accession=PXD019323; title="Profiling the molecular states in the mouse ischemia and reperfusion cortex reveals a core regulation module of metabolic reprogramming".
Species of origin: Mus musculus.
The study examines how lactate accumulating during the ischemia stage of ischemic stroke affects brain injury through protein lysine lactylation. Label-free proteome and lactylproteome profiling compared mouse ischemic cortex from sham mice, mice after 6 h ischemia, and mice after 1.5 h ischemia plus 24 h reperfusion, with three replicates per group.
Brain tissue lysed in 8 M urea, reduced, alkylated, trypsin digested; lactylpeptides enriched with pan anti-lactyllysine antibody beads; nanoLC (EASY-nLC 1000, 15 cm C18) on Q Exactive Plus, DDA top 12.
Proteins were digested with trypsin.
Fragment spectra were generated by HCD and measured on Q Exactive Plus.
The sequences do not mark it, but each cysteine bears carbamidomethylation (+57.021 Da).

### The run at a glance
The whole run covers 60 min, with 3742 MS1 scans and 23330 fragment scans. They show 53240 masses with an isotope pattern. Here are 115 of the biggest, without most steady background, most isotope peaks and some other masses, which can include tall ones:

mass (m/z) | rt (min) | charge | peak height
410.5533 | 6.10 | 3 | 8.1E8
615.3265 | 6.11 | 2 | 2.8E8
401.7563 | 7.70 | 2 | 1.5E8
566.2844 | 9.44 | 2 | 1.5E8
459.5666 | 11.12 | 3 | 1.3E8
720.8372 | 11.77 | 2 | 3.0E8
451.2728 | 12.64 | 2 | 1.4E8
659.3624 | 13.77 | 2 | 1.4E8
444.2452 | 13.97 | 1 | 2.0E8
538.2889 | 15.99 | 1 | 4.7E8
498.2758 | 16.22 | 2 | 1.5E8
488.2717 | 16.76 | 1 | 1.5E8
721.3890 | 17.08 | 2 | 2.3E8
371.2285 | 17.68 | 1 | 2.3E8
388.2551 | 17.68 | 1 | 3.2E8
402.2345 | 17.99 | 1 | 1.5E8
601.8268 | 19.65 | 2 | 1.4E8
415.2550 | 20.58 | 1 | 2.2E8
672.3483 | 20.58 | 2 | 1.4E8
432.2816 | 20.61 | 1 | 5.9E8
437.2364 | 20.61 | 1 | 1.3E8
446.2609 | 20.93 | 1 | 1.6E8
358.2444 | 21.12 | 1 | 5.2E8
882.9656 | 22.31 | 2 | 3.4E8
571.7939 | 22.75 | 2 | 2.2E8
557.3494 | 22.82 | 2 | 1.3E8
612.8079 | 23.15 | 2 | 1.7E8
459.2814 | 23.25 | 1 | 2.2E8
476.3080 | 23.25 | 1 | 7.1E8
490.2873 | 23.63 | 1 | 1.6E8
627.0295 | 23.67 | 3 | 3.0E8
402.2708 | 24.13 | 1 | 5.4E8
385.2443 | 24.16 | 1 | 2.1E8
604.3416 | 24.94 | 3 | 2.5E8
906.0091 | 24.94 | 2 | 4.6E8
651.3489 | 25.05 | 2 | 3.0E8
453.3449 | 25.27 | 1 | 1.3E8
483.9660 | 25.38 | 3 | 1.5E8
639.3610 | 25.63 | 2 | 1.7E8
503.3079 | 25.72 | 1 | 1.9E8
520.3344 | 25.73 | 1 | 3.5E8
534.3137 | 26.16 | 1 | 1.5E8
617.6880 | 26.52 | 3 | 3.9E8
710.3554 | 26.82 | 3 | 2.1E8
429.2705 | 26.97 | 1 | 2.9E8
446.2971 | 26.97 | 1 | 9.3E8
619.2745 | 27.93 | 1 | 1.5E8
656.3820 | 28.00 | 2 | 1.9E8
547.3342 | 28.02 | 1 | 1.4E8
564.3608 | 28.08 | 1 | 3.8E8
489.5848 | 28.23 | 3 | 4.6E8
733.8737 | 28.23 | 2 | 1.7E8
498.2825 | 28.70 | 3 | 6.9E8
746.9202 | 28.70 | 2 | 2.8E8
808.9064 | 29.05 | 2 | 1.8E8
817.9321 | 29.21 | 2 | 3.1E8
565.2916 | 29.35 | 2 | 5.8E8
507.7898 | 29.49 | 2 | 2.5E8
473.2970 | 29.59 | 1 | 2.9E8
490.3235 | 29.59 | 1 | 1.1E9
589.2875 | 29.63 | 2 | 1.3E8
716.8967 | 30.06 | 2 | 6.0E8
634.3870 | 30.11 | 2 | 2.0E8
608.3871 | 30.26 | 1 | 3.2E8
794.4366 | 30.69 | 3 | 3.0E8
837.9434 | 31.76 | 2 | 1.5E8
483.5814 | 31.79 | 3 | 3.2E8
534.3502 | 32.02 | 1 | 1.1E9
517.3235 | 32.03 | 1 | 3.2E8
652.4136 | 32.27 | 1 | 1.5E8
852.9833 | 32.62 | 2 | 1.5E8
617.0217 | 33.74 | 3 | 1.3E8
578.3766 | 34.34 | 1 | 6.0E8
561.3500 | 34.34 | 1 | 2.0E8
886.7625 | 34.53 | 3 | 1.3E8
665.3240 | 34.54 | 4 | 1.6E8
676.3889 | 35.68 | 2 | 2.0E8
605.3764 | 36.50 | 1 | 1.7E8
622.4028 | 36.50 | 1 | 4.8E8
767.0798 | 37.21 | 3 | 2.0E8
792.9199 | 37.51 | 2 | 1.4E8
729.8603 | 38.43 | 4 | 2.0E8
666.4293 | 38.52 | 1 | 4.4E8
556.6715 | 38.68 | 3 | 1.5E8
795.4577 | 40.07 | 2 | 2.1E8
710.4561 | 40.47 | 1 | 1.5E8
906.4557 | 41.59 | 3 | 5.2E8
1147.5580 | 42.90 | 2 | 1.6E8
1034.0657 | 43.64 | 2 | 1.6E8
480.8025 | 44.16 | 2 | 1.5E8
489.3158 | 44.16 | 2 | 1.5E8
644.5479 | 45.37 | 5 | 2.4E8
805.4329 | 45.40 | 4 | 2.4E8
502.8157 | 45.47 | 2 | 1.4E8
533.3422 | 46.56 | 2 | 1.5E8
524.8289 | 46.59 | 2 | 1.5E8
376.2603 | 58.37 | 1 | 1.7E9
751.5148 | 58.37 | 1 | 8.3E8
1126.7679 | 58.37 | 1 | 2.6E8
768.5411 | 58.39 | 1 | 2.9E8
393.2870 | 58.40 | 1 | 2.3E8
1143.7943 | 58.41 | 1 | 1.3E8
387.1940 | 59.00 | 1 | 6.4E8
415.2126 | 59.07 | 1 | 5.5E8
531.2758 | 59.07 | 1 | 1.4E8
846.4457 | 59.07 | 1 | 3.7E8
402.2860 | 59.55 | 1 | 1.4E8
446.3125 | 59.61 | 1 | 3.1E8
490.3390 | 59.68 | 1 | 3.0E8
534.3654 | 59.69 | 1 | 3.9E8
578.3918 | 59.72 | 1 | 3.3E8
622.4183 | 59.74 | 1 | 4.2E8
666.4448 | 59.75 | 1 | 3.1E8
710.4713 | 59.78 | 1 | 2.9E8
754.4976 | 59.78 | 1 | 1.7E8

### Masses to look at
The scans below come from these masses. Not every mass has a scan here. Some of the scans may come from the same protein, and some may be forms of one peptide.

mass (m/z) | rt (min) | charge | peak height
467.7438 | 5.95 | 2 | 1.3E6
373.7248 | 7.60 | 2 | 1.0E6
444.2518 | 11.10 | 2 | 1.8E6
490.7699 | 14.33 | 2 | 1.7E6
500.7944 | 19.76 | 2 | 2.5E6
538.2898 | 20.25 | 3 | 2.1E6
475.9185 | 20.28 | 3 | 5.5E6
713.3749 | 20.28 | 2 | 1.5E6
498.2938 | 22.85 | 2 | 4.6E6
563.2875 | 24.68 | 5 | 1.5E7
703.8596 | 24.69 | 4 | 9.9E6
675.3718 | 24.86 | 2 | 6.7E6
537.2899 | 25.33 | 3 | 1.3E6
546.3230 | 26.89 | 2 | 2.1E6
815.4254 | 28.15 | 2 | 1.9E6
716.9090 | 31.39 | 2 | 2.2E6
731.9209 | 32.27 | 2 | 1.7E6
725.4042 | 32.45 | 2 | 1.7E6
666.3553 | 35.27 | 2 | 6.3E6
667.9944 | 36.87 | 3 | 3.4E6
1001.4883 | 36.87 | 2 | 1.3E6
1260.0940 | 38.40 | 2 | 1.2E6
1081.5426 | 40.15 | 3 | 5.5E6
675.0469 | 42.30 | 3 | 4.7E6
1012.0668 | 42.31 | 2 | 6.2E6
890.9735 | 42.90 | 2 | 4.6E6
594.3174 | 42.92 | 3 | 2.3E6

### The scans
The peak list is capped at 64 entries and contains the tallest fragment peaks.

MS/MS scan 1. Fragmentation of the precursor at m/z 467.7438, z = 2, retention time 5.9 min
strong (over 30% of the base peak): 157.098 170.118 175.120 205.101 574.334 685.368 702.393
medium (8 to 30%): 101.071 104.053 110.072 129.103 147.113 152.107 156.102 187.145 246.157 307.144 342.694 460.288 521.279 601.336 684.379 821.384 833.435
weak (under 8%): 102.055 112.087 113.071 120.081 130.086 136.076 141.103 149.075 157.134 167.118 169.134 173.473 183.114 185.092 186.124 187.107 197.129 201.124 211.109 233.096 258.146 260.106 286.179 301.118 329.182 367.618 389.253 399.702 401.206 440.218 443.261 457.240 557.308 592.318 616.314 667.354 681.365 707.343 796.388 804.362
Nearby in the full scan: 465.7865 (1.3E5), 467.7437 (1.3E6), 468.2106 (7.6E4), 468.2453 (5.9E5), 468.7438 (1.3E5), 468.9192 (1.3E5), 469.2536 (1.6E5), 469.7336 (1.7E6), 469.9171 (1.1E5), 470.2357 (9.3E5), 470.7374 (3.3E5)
Suggested sequence: TMQNK(+86.04)AR
Posterior probability: 90%
Other possibilities: none
Protein: Regulator of G-protein signaling 6 (Rgs6, Q9Z2H2) (or a close relative)
Peak assignments: 175.12: y1 +R | 246.16: y2 +A | 460.29: y3 +K(+86.04) | 574.33: y4 +N | 702.39: y5 +Q | 833.44: y6 +M | 233.10: b2 +TM | 443.26: y3-NH3 | 557.31: y4-NH3 | 685.37: y5-NH3 | 205.10: a2 | 260.11: int. MQ | 286.18: int. K(+86.04)A | 329.18: int. NK(+86.04) | 457.24: int. QNK(+86.04) | 101.07: imm(Q) | 104.05: imm(M) | 112.09: imm(R-NH3)

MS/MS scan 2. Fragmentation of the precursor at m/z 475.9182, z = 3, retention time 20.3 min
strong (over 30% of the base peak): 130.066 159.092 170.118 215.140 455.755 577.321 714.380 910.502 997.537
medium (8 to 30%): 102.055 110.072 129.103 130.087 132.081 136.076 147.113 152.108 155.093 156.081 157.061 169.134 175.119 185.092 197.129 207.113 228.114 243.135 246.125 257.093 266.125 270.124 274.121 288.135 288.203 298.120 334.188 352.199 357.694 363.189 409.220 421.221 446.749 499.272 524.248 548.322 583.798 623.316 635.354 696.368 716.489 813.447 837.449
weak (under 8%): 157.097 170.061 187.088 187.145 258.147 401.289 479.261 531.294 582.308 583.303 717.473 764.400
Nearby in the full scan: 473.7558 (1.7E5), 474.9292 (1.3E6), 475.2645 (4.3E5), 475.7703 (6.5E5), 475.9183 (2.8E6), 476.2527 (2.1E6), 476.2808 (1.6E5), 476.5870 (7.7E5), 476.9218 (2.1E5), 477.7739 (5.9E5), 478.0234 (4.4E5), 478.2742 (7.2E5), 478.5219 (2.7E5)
Suggested sequence: LEWSPVHK(+86.04)SEK
Posterior probability: 90%
Other possibilities: none
Protein: V-type proton ATPase subunit H (Atp6v1h, Q8BVE3)
Peak assignments: 147.11: y1 +K | 363.19: y3 +SE | 577.32: y4 +K(+86.04) | 714.38: y5 +H | 357.69: y5 2+ | 813.45: y6 +V | 910.50: y7 +P | 455.76: y7 2+ | 997.54: y8 +S | 499.27: y8 2+ | 243.14: b2 +LE | 129.10: y1-H2O | 130.09: y1-NH3 | 258.15: y2-H2O | 696.37: y5-H2O | 446.75: y7-H2O 2+ | 583.30: y9-H2O 2+ | 583.80: y9-NH3 2+ | 215.14: a2 | 157.10: int. SP-CO | 169.13: int. PV-CO | 185.09: int. SP | 197.13: int. PV | 246.13: int. WS-CO | 274.12: int. WS | 334.19: int. PVH | 352.20: int. HK(+86.04) | 421.22: int. SPVH | 548.32: int. PVHK(+86.04) | 635.35: int. PVHK(+86.04)S | 764.40: int. PVHK(+86.04)SE | 102.06: imm(E) | 110.07: imm(H) | 159.09: imm(W)

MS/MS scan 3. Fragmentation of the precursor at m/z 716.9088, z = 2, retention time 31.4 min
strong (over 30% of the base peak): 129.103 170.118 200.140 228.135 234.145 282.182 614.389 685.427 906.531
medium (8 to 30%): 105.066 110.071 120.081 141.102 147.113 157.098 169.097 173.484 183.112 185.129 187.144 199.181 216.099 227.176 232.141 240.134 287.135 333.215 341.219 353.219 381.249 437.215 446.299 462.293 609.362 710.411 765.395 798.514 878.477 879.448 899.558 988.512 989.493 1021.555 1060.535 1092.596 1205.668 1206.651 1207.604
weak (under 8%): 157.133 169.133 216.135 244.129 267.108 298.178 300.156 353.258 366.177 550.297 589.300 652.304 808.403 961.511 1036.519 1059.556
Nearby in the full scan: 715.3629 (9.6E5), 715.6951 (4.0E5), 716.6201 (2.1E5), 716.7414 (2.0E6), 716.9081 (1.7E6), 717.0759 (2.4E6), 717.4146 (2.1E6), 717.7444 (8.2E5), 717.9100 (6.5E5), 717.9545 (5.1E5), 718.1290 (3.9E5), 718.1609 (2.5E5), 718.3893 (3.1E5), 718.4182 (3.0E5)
Suggested sequence: NIIADPVTFK(+86.04)TK
Posterior probability: 90%
Other possibilities: none
Protein: Neurexin-1 (Nrxn1, Q9CS84) (or a close relative)
Peak assignments: 147.11: y1 +K | 462.29: y3 +K(+86.04)T | 609.36: y4 +F | 710.41: y5 +T | 906.53: y7 +PV | 1021.56: y8 +D | 1092.60: y9 +A | 1205.67: y10 +I | 228.14: b2 +NI | 341.22: b3 +I | 129.10: y1-H2O | 200.14: a2 | 298.18: int. PVT | 300.16: int. IAD | 120.08: imm(F)

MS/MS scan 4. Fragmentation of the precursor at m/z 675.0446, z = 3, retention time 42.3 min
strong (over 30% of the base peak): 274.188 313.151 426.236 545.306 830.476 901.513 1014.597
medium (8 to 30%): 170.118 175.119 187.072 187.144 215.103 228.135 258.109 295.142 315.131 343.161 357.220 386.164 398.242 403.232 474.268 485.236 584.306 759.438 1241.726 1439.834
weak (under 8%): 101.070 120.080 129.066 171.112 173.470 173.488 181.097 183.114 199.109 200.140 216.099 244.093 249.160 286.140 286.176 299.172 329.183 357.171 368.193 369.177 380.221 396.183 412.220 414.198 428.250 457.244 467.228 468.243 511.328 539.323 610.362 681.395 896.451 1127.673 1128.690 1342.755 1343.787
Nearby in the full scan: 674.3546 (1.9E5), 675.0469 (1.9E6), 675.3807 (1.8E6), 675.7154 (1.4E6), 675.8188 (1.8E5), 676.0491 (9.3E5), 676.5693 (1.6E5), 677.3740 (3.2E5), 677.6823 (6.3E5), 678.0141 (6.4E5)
Suggested sequence: GAVDAAVPTNIIAAK(+86.04)AAEVR
Posterior probability: 90%
Other possibilities: none
Protein: V-type proton ATPase subunit H (Atp6v1h, Q8BVE3)
Peak assignments: 175.12: y1 +R | 274.19: y2 +V | 403.23: y3 +E | 474.27: y4 +A | 545.31: y5 +A | 759.44: y6 +K(+86.04) | 380.22: y6 2+ | 830.48: y7 +A | 901.51: y8 +A | 1014.60: y9 +I | 1127.67: y10 +I | 1241.73: y11 +N | 1439.83: y13 +PT | 129.07: b2 +GA | 228.14: b3 +V | 343.16: b4 +D | 414.20: b5 +A | 485.24: b6 +A | 584.31: b7 +V | 896.45: b10 +PTN | 457.24: y4-NH3 | 467.23: b6-H2O | 101.07: a2 | 200.14: a3 | 171.11: int. AV | 181.10: int. PT-H2O | 187.07: int. DA | 199.11: int. PT | 215.10: int. VD | 216.10: int. TN | 258.11: int. DAA | 286.14: int. AVD | 286.18: int. AK(+86.04) | 295.14: int. PTN-H2O | 313.15: int. PTN | 329.18: int. TNI | 412.22: int. VPTN | 426.24: int. PTNI | 428.25: int. AAK(+86.04)A | 539.32: int. PTNII | 610.36: int. PTNIIA

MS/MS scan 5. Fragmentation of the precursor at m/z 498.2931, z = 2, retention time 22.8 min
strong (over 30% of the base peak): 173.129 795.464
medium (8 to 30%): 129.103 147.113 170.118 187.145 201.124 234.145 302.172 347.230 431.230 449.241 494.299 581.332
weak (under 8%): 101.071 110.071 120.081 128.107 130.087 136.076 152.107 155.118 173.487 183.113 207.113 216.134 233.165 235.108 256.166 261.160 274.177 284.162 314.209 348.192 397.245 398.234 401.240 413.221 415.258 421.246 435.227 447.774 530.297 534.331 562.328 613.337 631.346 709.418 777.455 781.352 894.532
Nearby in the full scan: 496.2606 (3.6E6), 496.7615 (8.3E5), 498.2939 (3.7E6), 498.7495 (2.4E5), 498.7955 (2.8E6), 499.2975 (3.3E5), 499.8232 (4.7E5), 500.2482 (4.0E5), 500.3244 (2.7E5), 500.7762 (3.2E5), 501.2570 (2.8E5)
Suggested sequence: TVK(+86.04)SFLSK
Posterior probability: 90%
Other possibilities: none
Protein: Regulator of G-protein signaling 6 (Rgs6, Q9Z2H2) (or a close relative)
Peak assignments: 147.11: y1 +K | 234.15: y2 +S | 347.23: y3 +L | 494.30: y4 +F | 581.33: y5 +S | 795.46: y6 +K(+86.04) | 398.23: y6 2+ | 894.53: y7 +V | 447.77: y7 2+ | 201.12: b2 +TV | 415.26: b3 +K(+86.04) | 129.10: y1-H2O | 130.09: y1-NH3 | 216.13: y2-H2O | 777.46: y6-H2O | 183.11: b2-H2O | 397.25: b3-H2O | 631.35: b5-H2O | 173.13: a2 | 207.11: int. SF-CO | 233.17: int. FL-CO | 235.11: int. SF | 261.16: int. FL | 274.18: int. K(+86.04)S-CO | 284.16: int. K(+86.04)S-H2O | 302.17: int. K(+86.04)S | 314.21: int. VK(+86.04) | 348.19: int. SFL | 401.24: int. VK(+86.04)S | 431.23: int. K(+86.04)SF-H2O | 435.23: int. SFLS | 449.24: int. K(+86.04)SF | 562.33: int. K(+86.04)SFL | 120.08: imm(F)

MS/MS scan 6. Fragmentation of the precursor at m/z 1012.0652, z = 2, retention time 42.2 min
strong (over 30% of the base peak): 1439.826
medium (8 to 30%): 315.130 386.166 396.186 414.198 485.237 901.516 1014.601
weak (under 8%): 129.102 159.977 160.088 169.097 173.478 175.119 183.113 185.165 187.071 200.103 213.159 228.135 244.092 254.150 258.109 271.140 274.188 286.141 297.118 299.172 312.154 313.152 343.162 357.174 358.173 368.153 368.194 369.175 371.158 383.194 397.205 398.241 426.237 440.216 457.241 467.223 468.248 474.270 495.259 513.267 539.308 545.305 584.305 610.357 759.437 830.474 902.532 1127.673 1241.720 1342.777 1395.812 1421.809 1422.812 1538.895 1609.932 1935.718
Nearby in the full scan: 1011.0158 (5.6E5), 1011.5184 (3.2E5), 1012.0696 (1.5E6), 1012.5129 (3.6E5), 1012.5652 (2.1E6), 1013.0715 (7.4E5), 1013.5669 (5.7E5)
Same neutral mass as scan 4, at another charge and at about the same time. The peaks in common include that scan's y5, y6, y7, y8, y9, y10, y11 and y13.
Suggested sequence: GAVDAAVPTNIIAAK(+86.04)AAEVR
Posterior probability: 90%
Other possibilities: none
Protein: V-type proton ATPase subunit H (Atp6v1h, Q8BVE3)
Peak assignments: 175.12: y1 +R | 274.19: y2 +V | 474.27: y4 +AE | 545.31: y5 +A | 759.44: y6 +K(+86.04) | 830.47: y7 +A | 901.52: y8 +A | 1014.60: y9 +I | 1127.67: y10 +I | 1241.72: y11 +N | 1342.78: y12 +T | 1439.83: y13 +P | 1538.90: y14 +V | 1609.93: y15 +A | 228.14: b3 +GAV | 343.16: b4 +D | 414.20: b5 +A | 485.24: b6 +A | 584.31: b7 +V | 457.24: y4-NH3 | 1421.81: y13-H2O | 396.19: b5-H2O | 467.22: b6-H2O | 187.07: int. DA | 258.11: int. DAA | 286.14: int. AVD | 313.15: int. PTN | 426.24: int. PTNI | 610.36: int. PTNIIA | 1422.81: y13-H2O 13C

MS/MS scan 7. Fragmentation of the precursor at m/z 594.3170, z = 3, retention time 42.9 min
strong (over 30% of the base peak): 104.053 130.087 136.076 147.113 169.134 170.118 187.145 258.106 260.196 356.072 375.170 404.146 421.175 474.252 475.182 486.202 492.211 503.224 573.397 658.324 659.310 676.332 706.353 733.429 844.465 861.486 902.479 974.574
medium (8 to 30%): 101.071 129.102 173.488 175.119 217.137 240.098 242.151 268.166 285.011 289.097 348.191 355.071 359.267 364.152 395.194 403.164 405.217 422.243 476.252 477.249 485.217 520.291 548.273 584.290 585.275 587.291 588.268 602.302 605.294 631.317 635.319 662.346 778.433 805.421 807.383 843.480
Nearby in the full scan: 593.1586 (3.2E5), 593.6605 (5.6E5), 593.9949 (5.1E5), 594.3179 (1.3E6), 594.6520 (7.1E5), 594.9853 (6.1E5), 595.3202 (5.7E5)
Suggested sequence: QEYALAMIQCK(+86.04)VLK
Posterior probability: 90%
Other possibilities: none
Protein: V-type proton ATPase subunit H (Atp6v1h, Q8BVE3)
Peak assignments: 147.11: y1 +K | 260.20: y2 +L | 359.27: y3 +V | 573.40: y4 +K(+86.04) | 733.43: y5 +C | 861.49: y6 +Q | 974.57: y7 +I | 258.11: b2 +QE | 421.18: b3 +Y | 492.21: b4 +A | 605.29: b5 +L | 676.33: b6 +A | 807.38: b7 +M | 129.10: y1-H2O | 130.09: y1-NH3 | 844.47: y6-NH3 | 240.10: b2-H2O | 403.16: b3-H2O | 404.15: b3-NH3 | 475.18: b4-NH3 | 587.29: b5-H2O | 588.27: b5-NH3 | 658.32: b6-H2O | 659.31: b6-NH3 | 101.07: a1 | 242.15: int. IQ | 289.10: int. QC | 348.19: int. YAL | 364.15: int. EYA | 375.17: int. CK(+86.04) | 602.30: int. QCK(+86.04)V | 104.05: imm(M) | 136.08: imm(Y)

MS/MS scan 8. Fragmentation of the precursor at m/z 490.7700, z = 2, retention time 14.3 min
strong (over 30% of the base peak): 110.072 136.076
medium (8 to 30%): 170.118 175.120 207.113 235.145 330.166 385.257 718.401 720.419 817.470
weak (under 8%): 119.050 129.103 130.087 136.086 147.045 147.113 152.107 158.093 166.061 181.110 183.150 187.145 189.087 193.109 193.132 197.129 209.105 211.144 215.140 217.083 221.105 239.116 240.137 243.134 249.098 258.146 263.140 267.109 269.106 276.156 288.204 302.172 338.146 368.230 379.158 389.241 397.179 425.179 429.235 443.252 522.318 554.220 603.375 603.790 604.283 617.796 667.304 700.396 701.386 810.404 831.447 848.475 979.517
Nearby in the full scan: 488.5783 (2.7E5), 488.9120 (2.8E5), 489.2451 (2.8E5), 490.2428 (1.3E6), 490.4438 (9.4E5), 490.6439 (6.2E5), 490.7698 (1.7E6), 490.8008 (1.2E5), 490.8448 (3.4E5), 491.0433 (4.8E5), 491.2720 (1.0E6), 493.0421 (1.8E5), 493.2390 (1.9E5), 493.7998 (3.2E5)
Suggested sequence: YVDK(+86.04)LEK
Posterior probability: 90%
Other possibilities: none
Protein: Ubiquitin carboxyl-terminal hydrolase 5 (Usp5, P56399)
Peak assignments: 147.11: y1 +K | 276.16: y2 +E | 389.24: y3 +L | 603.38: y4 +K(+86.04) | 718.40: y5 +D | 817.47: y6 +V | 263.14: b2 +YV | 129.10: y1-H2O | 130.09: y1-NH3 | 258.15: y2-H2O | 700.40: y5-H2O | 235.15: a2 | 215.14: int. LE-CO | 243.13: int. LE | 302.17: int. DK(+86.04)-CO | 330.17: int. DK(+86.04) | 429.24: int. VDK(+86.04) | 443.25: int. DK(+86.04)L | 136.08: imm(Y)

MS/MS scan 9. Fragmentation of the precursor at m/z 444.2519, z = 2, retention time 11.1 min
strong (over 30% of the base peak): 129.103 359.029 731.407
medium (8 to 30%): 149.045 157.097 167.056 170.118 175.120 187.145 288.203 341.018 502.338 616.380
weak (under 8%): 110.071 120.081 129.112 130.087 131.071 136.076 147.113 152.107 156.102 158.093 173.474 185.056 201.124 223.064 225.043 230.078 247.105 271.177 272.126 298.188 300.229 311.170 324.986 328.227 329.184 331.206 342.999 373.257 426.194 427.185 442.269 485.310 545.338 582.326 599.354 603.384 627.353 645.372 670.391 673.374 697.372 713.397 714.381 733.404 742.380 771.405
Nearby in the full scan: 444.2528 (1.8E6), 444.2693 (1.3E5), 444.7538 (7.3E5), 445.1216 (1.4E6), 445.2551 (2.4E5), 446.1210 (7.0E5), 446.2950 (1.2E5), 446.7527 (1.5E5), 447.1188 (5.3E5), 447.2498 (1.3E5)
Suggested sequence: GVDNK(+86.04)IR
Posterior probability: 90%
Other possibilities: none
Protein: Branched-chain-amino-acid aminotransferase, cytosolic (Bcat1, P24288)
Peak assignments: 175.12: y1 +R | 288.20: y2 +I | 502.34: y3 +K(+86.04) | 616.38: y4 +N | 731.41: y5 +D | 157.10: b2 +GV | 272.13: b3 +D | 158.09: y1-NH3 | 271.18: y2-NH3 | 485.31: y3-NH3 | 599.35: y4-NH3 | 714.38: y5-NH3 | 129.10: a2 | 230.08: int. DN | 300.23: int. K(+86.04)I-CO | 328.23: int. K(+86.04)I | 329.18: int. NK(+86.04) | 442.27: int. NK(+86.04)I

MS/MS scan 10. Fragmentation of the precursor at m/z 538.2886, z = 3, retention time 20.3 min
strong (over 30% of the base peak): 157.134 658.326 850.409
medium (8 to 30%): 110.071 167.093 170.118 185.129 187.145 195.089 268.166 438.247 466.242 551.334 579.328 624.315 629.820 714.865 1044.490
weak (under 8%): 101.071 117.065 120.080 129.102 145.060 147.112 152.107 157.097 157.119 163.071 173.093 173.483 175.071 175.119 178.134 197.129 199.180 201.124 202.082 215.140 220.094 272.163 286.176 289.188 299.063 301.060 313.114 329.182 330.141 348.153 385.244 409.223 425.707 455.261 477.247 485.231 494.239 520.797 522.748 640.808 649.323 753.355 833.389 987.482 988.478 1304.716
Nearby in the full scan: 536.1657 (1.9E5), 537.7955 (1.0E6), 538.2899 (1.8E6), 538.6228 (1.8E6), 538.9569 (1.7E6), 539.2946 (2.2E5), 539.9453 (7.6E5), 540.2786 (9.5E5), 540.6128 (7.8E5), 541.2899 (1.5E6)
Suggested sequence: ALIGK(+86.04)GHPEFSTNR
Posterior probability: 90%
Other possibilities: none
Protein: Ubiquitin carboxyl-terminal hydrolase 5 (Usp5, P56399)
Peak assignments: 175.12: y1 +R | 477.25: y4 +STN | 624.32: y5 +F | 753.36: y6 +E | 850.41: y7 +P | 425.71: y7 2+ | 987.48: y8 +H | 494.24: y8 2+ | 1044.49: y9 +G | 522.75: y9 2+ | 629.82: y10 2+ +K(+86.04) | 658.33: y11 2+ +G | 714.87: y12 2+ +I | 185.13: b2 +AL | 833.39: y7-NH3 | 485.23: y8-H2O 2+ | 649.32: y11-H2O 2+ | 157.13: a2 | 167.09: int. GH-CO | 195.09: int. GH | 272.16: int. GK(+86.04) | 329.18: int. GK(+86.04)G | 385.24: int. IGK(+86.04) | 409.22: int. K(+86.04)GH | 466.24: int. GK(+86.04)GH | 110.07: imm(H) | 120.08: imm(F) | 988.48: y8 13C

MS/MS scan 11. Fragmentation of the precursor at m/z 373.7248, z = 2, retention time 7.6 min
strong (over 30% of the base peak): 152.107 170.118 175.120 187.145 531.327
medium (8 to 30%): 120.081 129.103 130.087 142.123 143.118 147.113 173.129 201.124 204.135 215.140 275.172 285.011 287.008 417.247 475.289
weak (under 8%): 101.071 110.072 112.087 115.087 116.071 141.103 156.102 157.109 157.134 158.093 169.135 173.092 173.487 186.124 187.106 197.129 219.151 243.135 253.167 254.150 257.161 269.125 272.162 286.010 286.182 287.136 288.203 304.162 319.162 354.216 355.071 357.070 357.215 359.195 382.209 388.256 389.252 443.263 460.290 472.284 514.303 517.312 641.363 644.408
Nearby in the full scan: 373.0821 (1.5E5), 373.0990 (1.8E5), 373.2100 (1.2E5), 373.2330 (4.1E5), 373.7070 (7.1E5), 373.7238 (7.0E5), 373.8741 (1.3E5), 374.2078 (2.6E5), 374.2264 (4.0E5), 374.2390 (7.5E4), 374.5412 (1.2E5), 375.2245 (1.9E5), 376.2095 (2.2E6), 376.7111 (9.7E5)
Suggested sequence: GK(+86.04)SLAGK
Posterior probability: 35%
Other possibilities: none
Protein: Regulator of G-protein signaling 6 (Rgs6, Q9Z2H2), if the peptide is right
Peak assignments: 147.11: y1 +K | 204.14: y2 +G | 275.17: y3 +A | 388.26: y4 +L | 475.29: y5 +S | 272.16: b2 +GK(+86.04) | 359.20: b3 +S | 129.10: y1-H2O | 130.09: y1-NH3 | 186.12: y2-H2O | 187.11: y2-NH3 | 257.16: y3-H2O | 254.15: b2-H2O

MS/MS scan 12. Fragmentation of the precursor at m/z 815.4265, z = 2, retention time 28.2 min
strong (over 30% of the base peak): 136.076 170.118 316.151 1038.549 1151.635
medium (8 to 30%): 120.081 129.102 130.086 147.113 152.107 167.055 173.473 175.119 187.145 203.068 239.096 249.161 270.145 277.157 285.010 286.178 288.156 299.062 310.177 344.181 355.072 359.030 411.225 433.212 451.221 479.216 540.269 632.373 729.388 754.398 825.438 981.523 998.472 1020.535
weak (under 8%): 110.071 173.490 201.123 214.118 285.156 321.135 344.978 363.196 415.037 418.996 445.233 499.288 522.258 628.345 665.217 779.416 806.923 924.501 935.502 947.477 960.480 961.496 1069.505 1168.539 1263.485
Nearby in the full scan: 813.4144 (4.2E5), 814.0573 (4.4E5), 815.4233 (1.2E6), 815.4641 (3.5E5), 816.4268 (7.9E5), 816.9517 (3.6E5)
Suggested sequence: SDLYIGGVAK(+86.04)ETYK
Posterior probability: 90%
Other possibilities: none
Protein: Neurexin-1 (Nrxn1, Q9CS84)
Peak assignments: 147.11: y1 +K | 310.18: y2 +Y | 411.23: y3 +T | 540.27: y4 +E | 754.40: y5 +K(+86.04) | 825.44: y6 +A | 924.50: y7 +V | 981.52: y8 +G | 1038.55: y9 +G | 1151.64: y10 +I | 203.07: b2 +SD | 316.15: b3 +L | 479.22: b4 +Y | 129.10: y1-H2O | 130.09: y1-NH3 | 522.26: y4-H2O | 1020.54: y9-H2O | 288.16: a3 | 451.22: a4 | 214.12: int. GGV | 249.16: int. LY-CO | 277.16: int. LY | 285.16: int. GGVA | 286.18: int. AK(+86.04) | 344.18: int. K(+86.04)E | 445.23: int. K(+86.04)ET | 136.08: imm(Y)

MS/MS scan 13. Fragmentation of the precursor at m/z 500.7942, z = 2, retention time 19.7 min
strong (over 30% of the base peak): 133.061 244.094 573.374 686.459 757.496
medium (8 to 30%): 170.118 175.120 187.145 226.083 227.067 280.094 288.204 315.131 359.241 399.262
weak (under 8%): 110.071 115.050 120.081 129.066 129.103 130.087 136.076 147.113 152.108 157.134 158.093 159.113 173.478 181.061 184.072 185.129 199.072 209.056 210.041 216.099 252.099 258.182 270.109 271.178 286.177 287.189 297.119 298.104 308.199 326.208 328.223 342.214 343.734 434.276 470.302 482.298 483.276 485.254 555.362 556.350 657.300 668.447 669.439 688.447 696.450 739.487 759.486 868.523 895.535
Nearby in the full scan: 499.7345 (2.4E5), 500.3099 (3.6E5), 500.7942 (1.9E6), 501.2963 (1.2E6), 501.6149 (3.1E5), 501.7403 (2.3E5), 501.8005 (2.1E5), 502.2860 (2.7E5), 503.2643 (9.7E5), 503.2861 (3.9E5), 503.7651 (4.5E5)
Suggested sequence: DQALK(+86.04)ALR
Posterior probability: 90%
Other possibilities: none
Protein: Ubiquitin carboxyl-terminal hydrolase 5 (Usp5, P56399)
Peak assignments: 175.12: y1 +R | 288.20: y2 +L | 359.24: y3 +A | 573.37: y4 +K(+86.04) | 287.19: y4 2+ | 686.46: y5 +L | 343.73: y5 2+ | 757.50: y6 +A | 244.09: b2 +DQ | 315.13: b3 +A | 158.09: y1-NH3 | 271.18: y2-NH3 | 342.21: y3-NH3 | 555.36: y4-H2O | 556.35: y4-NH3 | 868.52: y7-NH3 | 226.08: b2-H2O | 227.07: b2-NH3 | 297.12: b3-H2O | 298.10: b3-NH3 | 216.10: a2 | 157.13: int. AL-CO | 185.13: int. AL | 258.18: int. K(+86.04)A-CO | 286.18: int. K(+86.04)A | 328.22: int. LK(+86.04) | 399.26: int. ALK(+86.04) | 470.30: int. ALK(+86.04)A

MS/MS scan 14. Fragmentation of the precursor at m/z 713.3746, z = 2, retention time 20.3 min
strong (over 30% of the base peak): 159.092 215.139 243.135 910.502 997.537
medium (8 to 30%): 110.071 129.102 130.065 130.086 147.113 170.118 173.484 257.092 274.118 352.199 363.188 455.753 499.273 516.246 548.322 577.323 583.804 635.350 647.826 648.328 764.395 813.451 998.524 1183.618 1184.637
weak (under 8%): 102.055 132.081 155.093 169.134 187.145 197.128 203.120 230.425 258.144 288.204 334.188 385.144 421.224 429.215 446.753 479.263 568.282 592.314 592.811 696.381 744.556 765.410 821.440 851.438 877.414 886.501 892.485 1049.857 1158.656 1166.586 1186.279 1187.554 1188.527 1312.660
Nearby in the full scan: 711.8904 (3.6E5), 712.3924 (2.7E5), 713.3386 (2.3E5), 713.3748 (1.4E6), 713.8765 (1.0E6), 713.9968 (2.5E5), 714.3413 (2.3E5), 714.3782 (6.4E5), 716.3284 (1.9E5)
Same neutral mass as scan 2, in a different charge state and at about the same time. The peaks in common include scan 2's y1, y3, y4, y6, y7, y7 2+, y8 and y8 2+.
Suggested sequence: LEWSPVHK(+86.04)SEK
Posterior probability: 90%
Other possibilities: none
Protein: V-type proton ATPase subunit H (Atp6v1h, Q8BVE3)
Peak assignments: 147.11: y1 +K | 363.19: y3 +SE | 577.32: y4 +K(+86.04) | 813.45: y6 +VH | 910.50: y7 +P | 455.75: y7 2+ | 997.54: y8 +S | 499.27: y8 2+ | 1183.62: y9 +W | 592.31: y9 2+ | 1312.66: y10 +E | 243.14: b2 +LE | 429.22: b3 +W | 516.25: b4 +S | 129.10: y1-H2O | 130.09: y1-NH3 | 258.14: y2-H2O | 696.38: y5-H2O | 892.49: y7-H2O | 446.75: y7-H2O 2+ | 1166.59: y9-NH3 | 583.80: y9-NH3 2+ | 647.83: y10-H2O 2+ | 648.33: y10-NH3 2+ | 215.14: a2 | 169.13: int. PV-CO | 197.13: int. PV | 274.12: int. WS | 334.19: int. PVH | 352.20: int. HK(+86.04) | 421.22: int. SPVH | 548.32: int. PVHK(+86.04) | 635.35: int. PVHK(+86.04)S | 764.40: int. PVHK(+86.04)SE | 102.06: imm(E) | 110.07: imm(H) | 159.09: imm(W) | 592.81: y9 2+ 13C

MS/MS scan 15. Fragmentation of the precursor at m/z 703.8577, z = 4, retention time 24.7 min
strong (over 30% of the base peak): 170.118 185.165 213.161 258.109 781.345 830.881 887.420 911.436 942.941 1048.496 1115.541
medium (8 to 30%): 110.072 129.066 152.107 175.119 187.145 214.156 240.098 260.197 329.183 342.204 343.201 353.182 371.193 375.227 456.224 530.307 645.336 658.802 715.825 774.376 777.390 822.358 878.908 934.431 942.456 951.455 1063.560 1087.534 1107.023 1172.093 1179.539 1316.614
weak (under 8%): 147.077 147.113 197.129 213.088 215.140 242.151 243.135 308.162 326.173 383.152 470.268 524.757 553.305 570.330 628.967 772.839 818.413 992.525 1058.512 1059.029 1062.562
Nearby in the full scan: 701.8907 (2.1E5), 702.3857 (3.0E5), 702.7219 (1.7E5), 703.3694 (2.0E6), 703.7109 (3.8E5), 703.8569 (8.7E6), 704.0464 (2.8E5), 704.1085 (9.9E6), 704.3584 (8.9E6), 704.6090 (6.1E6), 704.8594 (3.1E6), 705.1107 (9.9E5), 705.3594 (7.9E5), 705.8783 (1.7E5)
Suggested sequence: VIEQLGGK(+86.04)QLVMNHMHHEDQQVR
Posterior probability: 90%
Other possibilities: none
Protein: V-type proton ATPase subunit H (Atp6v1h, Q8BVE3)
Peak assignments: 175.12: y1 +R | 530.31: y4 +QQV | 645.34: y5 +D | 774.38: y6 +E | 911.44: y7 +H | 456.22: y7 2+ | 1048.50: y8 +H | 524.76: y8 2+ | 1179.54: y9 +M | 1316.61: y10 +H | 658.80: y10 2+ | 715.83: y11 2+ +N | 781.35: y12 2+ +M | 830.88: y13 2+ +V | 887.42: y14 2+ +L | 951.46: y15 2+ +Q | 1058.51: y16 2+ +K(+86.04) | 1115.54: y18 2+ +GG | 1172.09: y19 2+ +L | 213.16: b2 +VI | 342.20: b3 +E | 470.27: b4 +Q | 772.84: y12-NH3 2+ | 822.36: y13-NH3 2+ | 878.91: y14-NH3 2+ | 942.46: y15-H2O 2+ | 942.94: y15-NH3 2+ | 1107.02: y18-NH3 2+ | 185.17: a2 | 214.16: int. QL-CO | 215.14: int. IE-CO | 240.10: int. EQ-H2O | 242.15: int. QL | 243.14: int. IE | 258.11: int. EQ | 329.18: int. GGK(+86.04) | 343.20: int. K(+86.04)Q | 353.18: int. IEQ-H2O | 371.19: int. IEQ | 383.15: int. MNH | 110.07: imm(H)

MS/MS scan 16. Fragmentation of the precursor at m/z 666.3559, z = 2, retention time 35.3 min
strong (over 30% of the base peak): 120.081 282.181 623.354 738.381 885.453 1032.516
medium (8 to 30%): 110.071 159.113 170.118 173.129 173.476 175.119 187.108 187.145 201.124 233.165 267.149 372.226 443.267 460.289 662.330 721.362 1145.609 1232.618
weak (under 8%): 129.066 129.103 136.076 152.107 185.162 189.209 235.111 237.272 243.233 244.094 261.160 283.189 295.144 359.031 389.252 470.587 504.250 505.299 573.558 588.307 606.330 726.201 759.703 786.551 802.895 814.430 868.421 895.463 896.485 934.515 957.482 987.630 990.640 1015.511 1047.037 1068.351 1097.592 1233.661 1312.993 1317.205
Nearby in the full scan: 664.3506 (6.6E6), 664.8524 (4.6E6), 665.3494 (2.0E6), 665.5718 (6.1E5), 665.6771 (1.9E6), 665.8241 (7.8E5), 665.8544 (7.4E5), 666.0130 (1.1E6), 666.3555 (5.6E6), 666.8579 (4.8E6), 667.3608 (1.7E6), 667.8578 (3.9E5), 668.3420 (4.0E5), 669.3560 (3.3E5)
Suggested sequence: VSIFFDYAK(+86.04)R
Posterior probability: 90%
Other possibilities: none
Protein: V-type proton ATPase subunit H (Atp6v1h, Q8BVE3)
Peak assignments: 175.12: y1 +R | 389.25: y2 +K(+86.04) | 460.29: y3 +A | 623.35: y4 +Y | 738.38: y5 +D | 885.45: y6 +F | 1032.52: y7 +F | 1145.61: y8 +I | 187.11: b2 +VS | 372.23: y2-NH3 | 443.27: y3-NH3 | 606.33: y4-NH3 | 721.36: y5-NH3 | 868.42: y6-NH3 | 282.18: b3-H2O | 159.11: a2 | 173.13: int. SI-CO | 201.12: int. SI | 233.17: int. IF-CO | 261.16: int. IF | 267.15: int. FF-CO | 295.14: int. FF | 120.08: imm(F) | 136.08: imm(Y)

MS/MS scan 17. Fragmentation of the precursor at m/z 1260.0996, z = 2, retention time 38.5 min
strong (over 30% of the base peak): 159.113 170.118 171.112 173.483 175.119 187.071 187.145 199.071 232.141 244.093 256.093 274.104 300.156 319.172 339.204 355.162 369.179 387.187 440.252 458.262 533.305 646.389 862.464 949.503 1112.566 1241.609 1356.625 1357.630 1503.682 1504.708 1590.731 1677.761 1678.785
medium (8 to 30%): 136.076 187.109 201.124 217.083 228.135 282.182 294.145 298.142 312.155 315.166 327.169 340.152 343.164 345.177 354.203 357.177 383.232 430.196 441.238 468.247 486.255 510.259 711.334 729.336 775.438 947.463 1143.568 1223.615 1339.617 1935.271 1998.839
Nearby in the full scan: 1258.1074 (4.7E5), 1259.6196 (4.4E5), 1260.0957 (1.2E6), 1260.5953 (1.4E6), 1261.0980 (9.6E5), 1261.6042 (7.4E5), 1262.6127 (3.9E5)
Suggested sequence: LGESVQDLSSFDEYSSELK(+86.04)SGR
Posterior probability: 90%
Other possibilities: none
Protein: V-type proton ATPase subunit H (Atp6v1h, Q8BVE3)
Peak assignments: 175.12: y1 +R | 232.14: y2 +G | 319.17: y3 +S | 533.31: y4 +K(+86.04) | 646.39: y5 +L | 775.44: y6 +E | 862.46: y7 +S | 949.50: y8 +S | 1112.57: y9 +Y | 1241.61: y10 +E | 1356.63: y11 +D | 1590.73: y13 +SF | 1677.76: y14 +S | 171.11: b2 +LG | 300.16: b3 +E | 387.19: b4 +S | 486.26: b5 +V | 729.34: b7 +QD | 369.18: b4-H2O | 468.25: b5-H2O | 711.33: b7-H2O | 458.26: a5 | 159.11: int. SV-CO | 187.07: int. GE | 187.11: int. SV | 199.07: int. ES-H2O | 201.12: int. LS | 217.08: int. ES | 228.14: int. VQ | 244.09: int. QD | 256.09: int. GES-H2O | 274.10: int. GES | 315.17: int. SVQ | 343.16: int. VQD | 357.18: int. QDL | 430.20: int. SVQD | 136.08: imm(Y) | 1357.63: y11 13C

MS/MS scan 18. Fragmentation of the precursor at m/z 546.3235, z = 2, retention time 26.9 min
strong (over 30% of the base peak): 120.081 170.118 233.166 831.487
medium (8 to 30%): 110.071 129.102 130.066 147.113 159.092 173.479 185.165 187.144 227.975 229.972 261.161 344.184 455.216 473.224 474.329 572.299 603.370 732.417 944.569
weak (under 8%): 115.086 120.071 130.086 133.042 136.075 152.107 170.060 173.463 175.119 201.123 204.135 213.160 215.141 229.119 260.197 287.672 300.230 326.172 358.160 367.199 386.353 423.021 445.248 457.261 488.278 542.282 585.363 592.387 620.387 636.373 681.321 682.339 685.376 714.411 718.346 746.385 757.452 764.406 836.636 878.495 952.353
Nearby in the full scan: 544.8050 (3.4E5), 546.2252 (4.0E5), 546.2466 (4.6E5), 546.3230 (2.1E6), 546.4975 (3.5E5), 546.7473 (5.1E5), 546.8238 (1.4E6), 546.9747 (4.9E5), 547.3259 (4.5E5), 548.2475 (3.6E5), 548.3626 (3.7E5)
Suggested sequence: FLVEEK(+86.04)IK
Posterior probability: 90%
Other possibilities: none
Protein: Ubiquitin carboxyl-terminal hydrolase 5 (Usp5, P56399)
Peak assignments: 147.11: y1 +K | 260.20: y2 +I | 474.33: y3 +K(+86.04) | 603.37: y4 +E | 732.42: y5 +E | 831.49: y6 +V | 944.57: y7 +L | 261.16: b2 +FL | 129.10: y1-H2O | 130.09: y1-NH3 | 585.36: y4-H2O | 714.41: y5-H2O | 233.17: a2 | 185.17: int. LV-CO | 201.12: int. VE-CO | 213.16: int. LV | 229.12: int. VE | 326.17: int. EK(+86.04)-H2O | 344.18: int. EK(+86.04) | 358.16: int. VEE | 455.22: int. EEK(+86.04)-H2O | 473.22: int. EEK(+86.04) | 120.08: imm(F)

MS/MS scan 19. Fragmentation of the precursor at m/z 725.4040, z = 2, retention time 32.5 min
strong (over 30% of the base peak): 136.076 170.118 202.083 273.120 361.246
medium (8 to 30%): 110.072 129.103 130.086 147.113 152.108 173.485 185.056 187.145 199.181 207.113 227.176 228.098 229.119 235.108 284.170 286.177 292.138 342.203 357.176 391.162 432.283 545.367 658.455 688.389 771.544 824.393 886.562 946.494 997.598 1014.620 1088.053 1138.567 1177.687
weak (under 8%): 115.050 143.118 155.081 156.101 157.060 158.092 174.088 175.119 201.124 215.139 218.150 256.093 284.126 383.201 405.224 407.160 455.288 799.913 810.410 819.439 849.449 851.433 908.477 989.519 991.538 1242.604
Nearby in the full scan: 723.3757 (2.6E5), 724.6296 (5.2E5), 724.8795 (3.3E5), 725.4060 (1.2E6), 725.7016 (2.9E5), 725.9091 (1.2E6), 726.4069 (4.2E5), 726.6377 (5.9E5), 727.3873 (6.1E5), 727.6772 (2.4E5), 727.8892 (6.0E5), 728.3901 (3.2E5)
Suggested sequence: SNAYQDLLLAK(+86.04)K
Posterior probability: 90%
Other possibilities: none
Protein: Regulator of G-protein signaling 6 (Rgs6, Q9Z2H2)
Peak assignments: 147.11: y1 +K | 361.25: y2 +K(+86.04) | 432.28: y3 +A | 545.37: y4 +L | 658.46: y5 +L | 886.56: y7 +DL | 1014.62: y8 +Q | 1177.69: y9 +Y | 202.08: b2 +SN | 273.12: b3 +A | 129.10: y1-H2O | 130.09: y1-NH3 | 997.60: y8-NH3 | 185.06: b2-NH3 | 256.09: b3-NH3 | 174.09: a2 | 199.18: int. LL-CO | 201.12: int. DL-CO | 207.11: int. AY-CO | 227.18: int. LL | 229.12: int. DL | 235.11: int. AY | 286.18: int. AK(+86.04) | 342.20: int. DLL | 357.18: int. QDL | 407.16: int. YQD | 455.29: int. DLLL | 136.08: imm(Y)

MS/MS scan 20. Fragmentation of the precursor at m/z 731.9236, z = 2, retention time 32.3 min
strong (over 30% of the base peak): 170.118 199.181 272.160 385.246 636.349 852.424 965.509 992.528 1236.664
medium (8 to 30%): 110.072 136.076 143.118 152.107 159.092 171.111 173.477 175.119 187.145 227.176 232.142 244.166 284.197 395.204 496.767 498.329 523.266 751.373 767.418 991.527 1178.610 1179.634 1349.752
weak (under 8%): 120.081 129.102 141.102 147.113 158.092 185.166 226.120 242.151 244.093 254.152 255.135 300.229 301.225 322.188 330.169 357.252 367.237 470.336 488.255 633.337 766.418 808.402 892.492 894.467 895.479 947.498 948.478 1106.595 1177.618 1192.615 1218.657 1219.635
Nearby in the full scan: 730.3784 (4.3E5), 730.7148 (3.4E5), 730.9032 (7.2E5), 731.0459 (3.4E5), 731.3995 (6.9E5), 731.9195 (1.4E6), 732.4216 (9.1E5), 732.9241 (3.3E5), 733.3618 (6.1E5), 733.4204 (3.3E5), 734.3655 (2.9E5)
Suggested sequence: ILGK(+86.04)LTDIQYGR
Posterior probability: 90%
Other possibilities: none
Protein: Branched-chain-amino-acid aminotransferase, cytosolic (Bcat1, P24288)
Peak assignments: 175.12: y1 +R | 232.14: y2 +G | 395.20: y3 +Y | 523.27: y4 +Q | 636.35: y5 +I | 751.37: y6 +D | 852.42: y7 +T | 965.51: y8 +L | 1179.63: y9 +K(+86.04) | 1236.66: y10 +G | 1349.75: y11 +L | 227.18: b2 +IL | 284.20: b3 +G | 498.33: b4 +K(+86.04) | 158.09: y1-NH3 | 947.50: y8-H2O | 948.48: y8-NH3 | 1218.66: y10-H2O | 1219.64: y10-NH3 | 199.18: a2 | 470.34: a4 | 242.15: int. IQ | 244.17: int. GK(+86.04)-CO | 272.16: int. GK(+86.04) | 330.17: int. LTD | 385.25: int. LGK(+86.04) | 136.08: imm(Y)

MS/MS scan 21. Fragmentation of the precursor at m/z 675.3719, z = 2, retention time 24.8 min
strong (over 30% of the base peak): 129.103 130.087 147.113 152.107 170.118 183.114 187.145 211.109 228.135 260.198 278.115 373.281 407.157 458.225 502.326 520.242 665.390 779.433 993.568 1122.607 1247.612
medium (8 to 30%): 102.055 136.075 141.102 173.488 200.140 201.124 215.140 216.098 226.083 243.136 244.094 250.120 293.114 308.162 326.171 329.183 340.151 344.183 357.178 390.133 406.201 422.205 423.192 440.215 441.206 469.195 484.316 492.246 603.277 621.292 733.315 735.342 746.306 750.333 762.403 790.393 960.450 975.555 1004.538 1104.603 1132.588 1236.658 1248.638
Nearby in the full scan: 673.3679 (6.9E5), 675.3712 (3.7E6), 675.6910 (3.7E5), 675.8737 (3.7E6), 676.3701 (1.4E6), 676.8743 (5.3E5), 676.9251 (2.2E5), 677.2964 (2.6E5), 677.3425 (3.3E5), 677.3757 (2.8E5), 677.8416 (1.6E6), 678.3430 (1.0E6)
Suggested sequence: LNEK(+86.04)NYELLK
Posterior probability: 90%
Other possibilities: none
Protein: V-type proton ATPase subunit H (Atp6v1h, Q8BVE3)
Peak assignments: 147.11: y1 +K | 260.20: y2 +L | 373.28: y3 +L | 502.33: y4 +E | 665.39: y5 +Y | 779.43: y6 +N | 993.57: y7 +K(+86.04) | 1122.61: y8 +E | 1236.66: y9 +N | 228.14: b2 +LN | 357.18: b3 +E | 129.10: y1-H2O | 130.09: y1-NH3 | 484.32: y4-H2O | 762.40: y6-NH3 | 975.56: y7-H2O | 1104.60: y8-H2O | 211.11: b2-NH3 | 340.15: b3-NH3 | 200.14: a2 | 329.18: a3 | 215.14: int. EL-CO | 216.10: int. NE-CO | 226.08: int. NE-H2O | 243.14: int. EL | 244.09: int. NE | 250.12: int. NY-CO | 278.12: int. NY | 293.11: int. YE | 326.17: int. EK(+86.04)-H2O | 344.18: int. EK(+86.04) | 406.20: int. YEL | 407.16: int. NYE | 440.22: int. NEK(+86.04)-H2O | 458.23: int. NEK(+86.04) | 492.25: int. K(+86.04)NY | 520.24: int. NYEL | 621.29: int. EK(+86.04)NY | 102.06: imm(E) | 136.08: imm(Y)

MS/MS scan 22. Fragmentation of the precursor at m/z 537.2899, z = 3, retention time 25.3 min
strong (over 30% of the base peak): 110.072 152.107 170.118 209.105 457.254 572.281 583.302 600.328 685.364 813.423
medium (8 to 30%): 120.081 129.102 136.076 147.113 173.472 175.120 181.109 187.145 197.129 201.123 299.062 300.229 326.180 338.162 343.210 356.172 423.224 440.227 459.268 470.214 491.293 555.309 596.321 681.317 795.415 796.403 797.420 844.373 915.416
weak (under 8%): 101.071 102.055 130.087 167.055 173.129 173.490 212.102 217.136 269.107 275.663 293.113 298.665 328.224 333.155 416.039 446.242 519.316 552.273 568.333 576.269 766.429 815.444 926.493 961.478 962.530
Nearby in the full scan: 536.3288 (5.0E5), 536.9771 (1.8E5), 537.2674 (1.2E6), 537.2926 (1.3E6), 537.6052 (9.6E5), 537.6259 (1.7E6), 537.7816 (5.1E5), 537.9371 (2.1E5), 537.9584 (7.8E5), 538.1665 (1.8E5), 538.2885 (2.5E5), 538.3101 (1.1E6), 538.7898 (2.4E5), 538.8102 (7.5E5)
Suggested sequence: HAFNLK(+86.04)QLDNPAR
Posterior probability: 90%
Other possibilities: none
Protein: Ubiquitin carboxyl-terminal hydrolase 5 (Usp5, P56399)
Peak assignments: 175.12: y1 +R | 343.21: y3 +PA | 457.25: y4 +N | 572.28: y5 +D | 685.36: y6 +L | 813.42: y7 +Q | 209.11: b2 +HA | 356.17: b3 +F | 470.21: b4 +N | 583.30: b5 +L | 326.18: y3-NH3 | 440.23: y4-NH3 | 795.42: y7-H2O | 796.40: y7-NH3 | 338.16: b3-H2O | 181.11: a2 | 555.31: a5 | 212.10: int. NP | 300.23: int. LK(+86.04)-CO | 328.22: int. LK(+86.04) | 333.16: int. AFN | 446.24: int. AFNL | 101.07: imm(Q) | 110.07: imm(H) | 120.08: imm(F)

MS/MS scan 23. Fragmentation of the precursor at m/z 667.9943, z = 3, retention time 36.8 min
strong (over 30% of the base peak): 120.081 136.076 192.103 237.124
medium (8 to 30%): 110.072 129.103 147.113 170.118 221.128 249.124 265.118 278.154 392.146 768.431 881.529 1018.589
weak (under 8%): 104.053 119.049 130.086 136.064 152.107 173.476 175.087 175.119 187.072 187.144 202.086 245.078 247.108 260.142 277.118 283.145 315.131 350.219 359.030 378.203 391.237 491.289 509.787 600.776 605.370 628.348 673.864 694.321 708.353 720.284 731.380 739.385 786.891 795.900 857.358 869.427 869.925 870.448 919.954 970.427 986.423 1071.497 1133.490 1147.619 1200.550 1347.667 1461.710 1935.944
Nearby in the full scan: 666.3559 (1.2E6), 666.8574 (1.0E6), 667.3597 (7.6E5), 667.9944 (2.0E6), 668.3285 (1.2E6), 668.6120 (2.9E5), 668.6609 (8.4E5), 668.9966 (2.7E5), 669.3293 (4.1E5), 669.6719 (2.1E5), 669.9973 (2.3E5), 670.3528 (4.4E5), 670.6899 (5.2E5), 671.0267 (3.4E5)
Suggested sequence: YTFEDAQEHIYK(+86.04)LMK
Posterior probability: 90%
Other possibilities: none
Protein: Regulator of G-protein signaling 6 (Rgs6, Q9Z2H2) (or a close relative)
Peak assignments: 147.11: y1 +K | 278.15: y2 +M | 391.24: y3 +L | 605.37: y4 +K(+86.04) | 768.43: y5 +Y | 881.53: y6 +I | 1018.59: y7 +H | 509.79: y7 2+ | 1147.62: y8 +E | 673.86: y10 2+ +AQ | 731.38: y11 2+ +D | 795.90: y12 2+ +E | 869.43: y13 2+ +F | 919.95: y14 2+ +T | 265.12: b2 +YT | 129.10: y1-H2O | 130.09: y1-NH3 | 260.14: y2-H2O | 786.89: y12-H2O 2+ | 247.11: b2-H2O | 237.12: a2 | 187.07: int. DA | 221.13: int. TF-CO | 245.08: int. ED | 249.12: int. TF | 277.12: int. FE | 315.13: int. DAQ | 378.20: int. YK(+86.04) | 392.15: int. FED | 491.29: int. IYK(+86.04) | 628.35: int. HIYK(+86.04) | 104.05: imm(M) | 110.07: imm(H) | 120.08: imm(F) | 136.08: imm(Y) | 869.93: y13 2+ 13C

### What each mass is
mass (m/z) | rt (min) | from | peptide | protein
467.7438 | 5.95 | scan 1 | TMQNK(+86.04)AR | Rgs6 (or a close relative)
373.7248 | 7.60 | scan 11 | GK(+86.04)SLAGK (only a guess) | Rgs6, if the peptide is right
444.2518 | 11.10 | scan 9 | GVDNK(+86.04)IR | Bcat1
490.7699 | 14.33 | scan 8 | YVDK(+86.04)LEK | Usp5
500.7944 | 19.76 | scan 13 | DQALK(+86.04)ALR | Usp5
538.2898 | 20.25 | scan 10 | ALIGK(+86.04)GHPEFSTNR | Usp5
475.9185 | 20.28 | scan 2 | LEWSPVHK(+86.04)SEK | Atp6v1h
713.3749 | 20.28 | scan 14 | LEWSPVHK(+86.04)SEK | Atp6v1h
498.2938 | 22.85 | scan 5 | TVK(+86.04)SFLSK | Rgs6 (or a close relative)
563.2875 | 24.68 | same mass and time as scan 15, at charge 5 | VIEQLGGK(+86.04)QLVMNHMHHEDQQVR | Atp6v1h
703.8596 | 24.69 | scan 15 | VIEQLGGK(+86.04)QLVMNHMHHEDQQVR | Atp6v1h
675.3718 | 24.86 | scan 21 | LNEK(+86.04)NYELLK | Atp6v1h
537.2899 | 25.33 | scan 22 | HAFNLK(+86.04)QLDNPAR | Usp5
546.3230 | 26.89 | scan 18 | FLVEEK(+86.04)IK | Usp5
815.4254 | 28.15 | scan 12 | SDLYIGGVAK(+86.04)ETYK | Nrxn1
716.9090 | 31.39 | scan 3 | NIIADPVTFK(+86.04)TK | Nrxn1 (or a close relative)
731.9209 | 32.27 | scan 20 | ILGK(+86.04)LTDIQYGR | Bcat1
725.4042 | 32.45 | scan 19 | SNAYQDLLLAK(+86.04)K | Rgs6
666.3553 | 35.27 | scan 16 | VSIFFDYAK(+86.04)R | Atp6v1h
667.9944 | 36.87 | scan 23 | YTFEDAQEHIYK(+86.04)LMK | Rgs6 (or a close relative)
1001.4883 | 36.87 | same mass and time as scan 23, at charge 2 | YTFEDAQEHIYK(+86.04)LMK | Rgs6 (or a close relative)
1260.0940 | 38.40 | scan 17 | LGESVQDLSSFDEYSSELK(+86.04)SGR | Atp6v1h
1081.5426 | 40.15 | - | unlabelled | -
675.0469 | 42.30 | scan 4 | GAVDAAVPTNIIAAK(+86.04)AAEVR | Atp6v1h
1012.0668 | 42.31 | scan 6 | GAVDAAVPTNIIAAK(+86.04)AAEVR | Atp6v1h
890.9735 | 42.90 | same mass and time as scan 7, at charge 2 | QEYALAMIQCK(+86.04)VLK | Atp6v1h
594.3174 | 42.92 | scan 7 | QEYALAMIQCK(+86.04)VLK | Atp6v1h

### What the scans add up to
- Scans 1, 5, 19 and 23: 4 peptides of Regulator of G-protein signaling 6 (Rgs6, Q9Z2H2). These scans cover residues 48-55, 139-145, 420-434 and 444-455 of its 472 residues. 3 of the peptides could also come from a close relative. Scan 11 may belong here too.
- Scans 2, 4, 6, 7, 14, 15, 16, 17 and 21: 7 peptides of V-type proton ATPase subunit H (Atp6v1h, Q8BVE3). These scans cover residues 8-27, 108-117, 303-316, 342-374, 383-392 and 427-449 of its 483 residues.
- Scans 3 and 12: 2 peptides of Neurexin-1 (Nrxn1, Q9CS84). These scans cover residues 908-919 and 1031-1044 of its 1514 residues. 1 of the peptides could also come from a close relative.
- Scans 8, 10, 13, 18 and 22: 5 peptides of Ubiquitin carboxyl-terminal hydrolase 5 (Usp5, P56399). These scans cover residues 179-191, 354-360, 419-432, 463-470 and 739-746 of its 858 residues.
- Scans 9 and 20: 2 peptides of Branched-chain-amino-acid aminotransferase, cytosolic (Bcat1, P24288). These scans cover residues 103-109 and 365-376 of its 386 residues.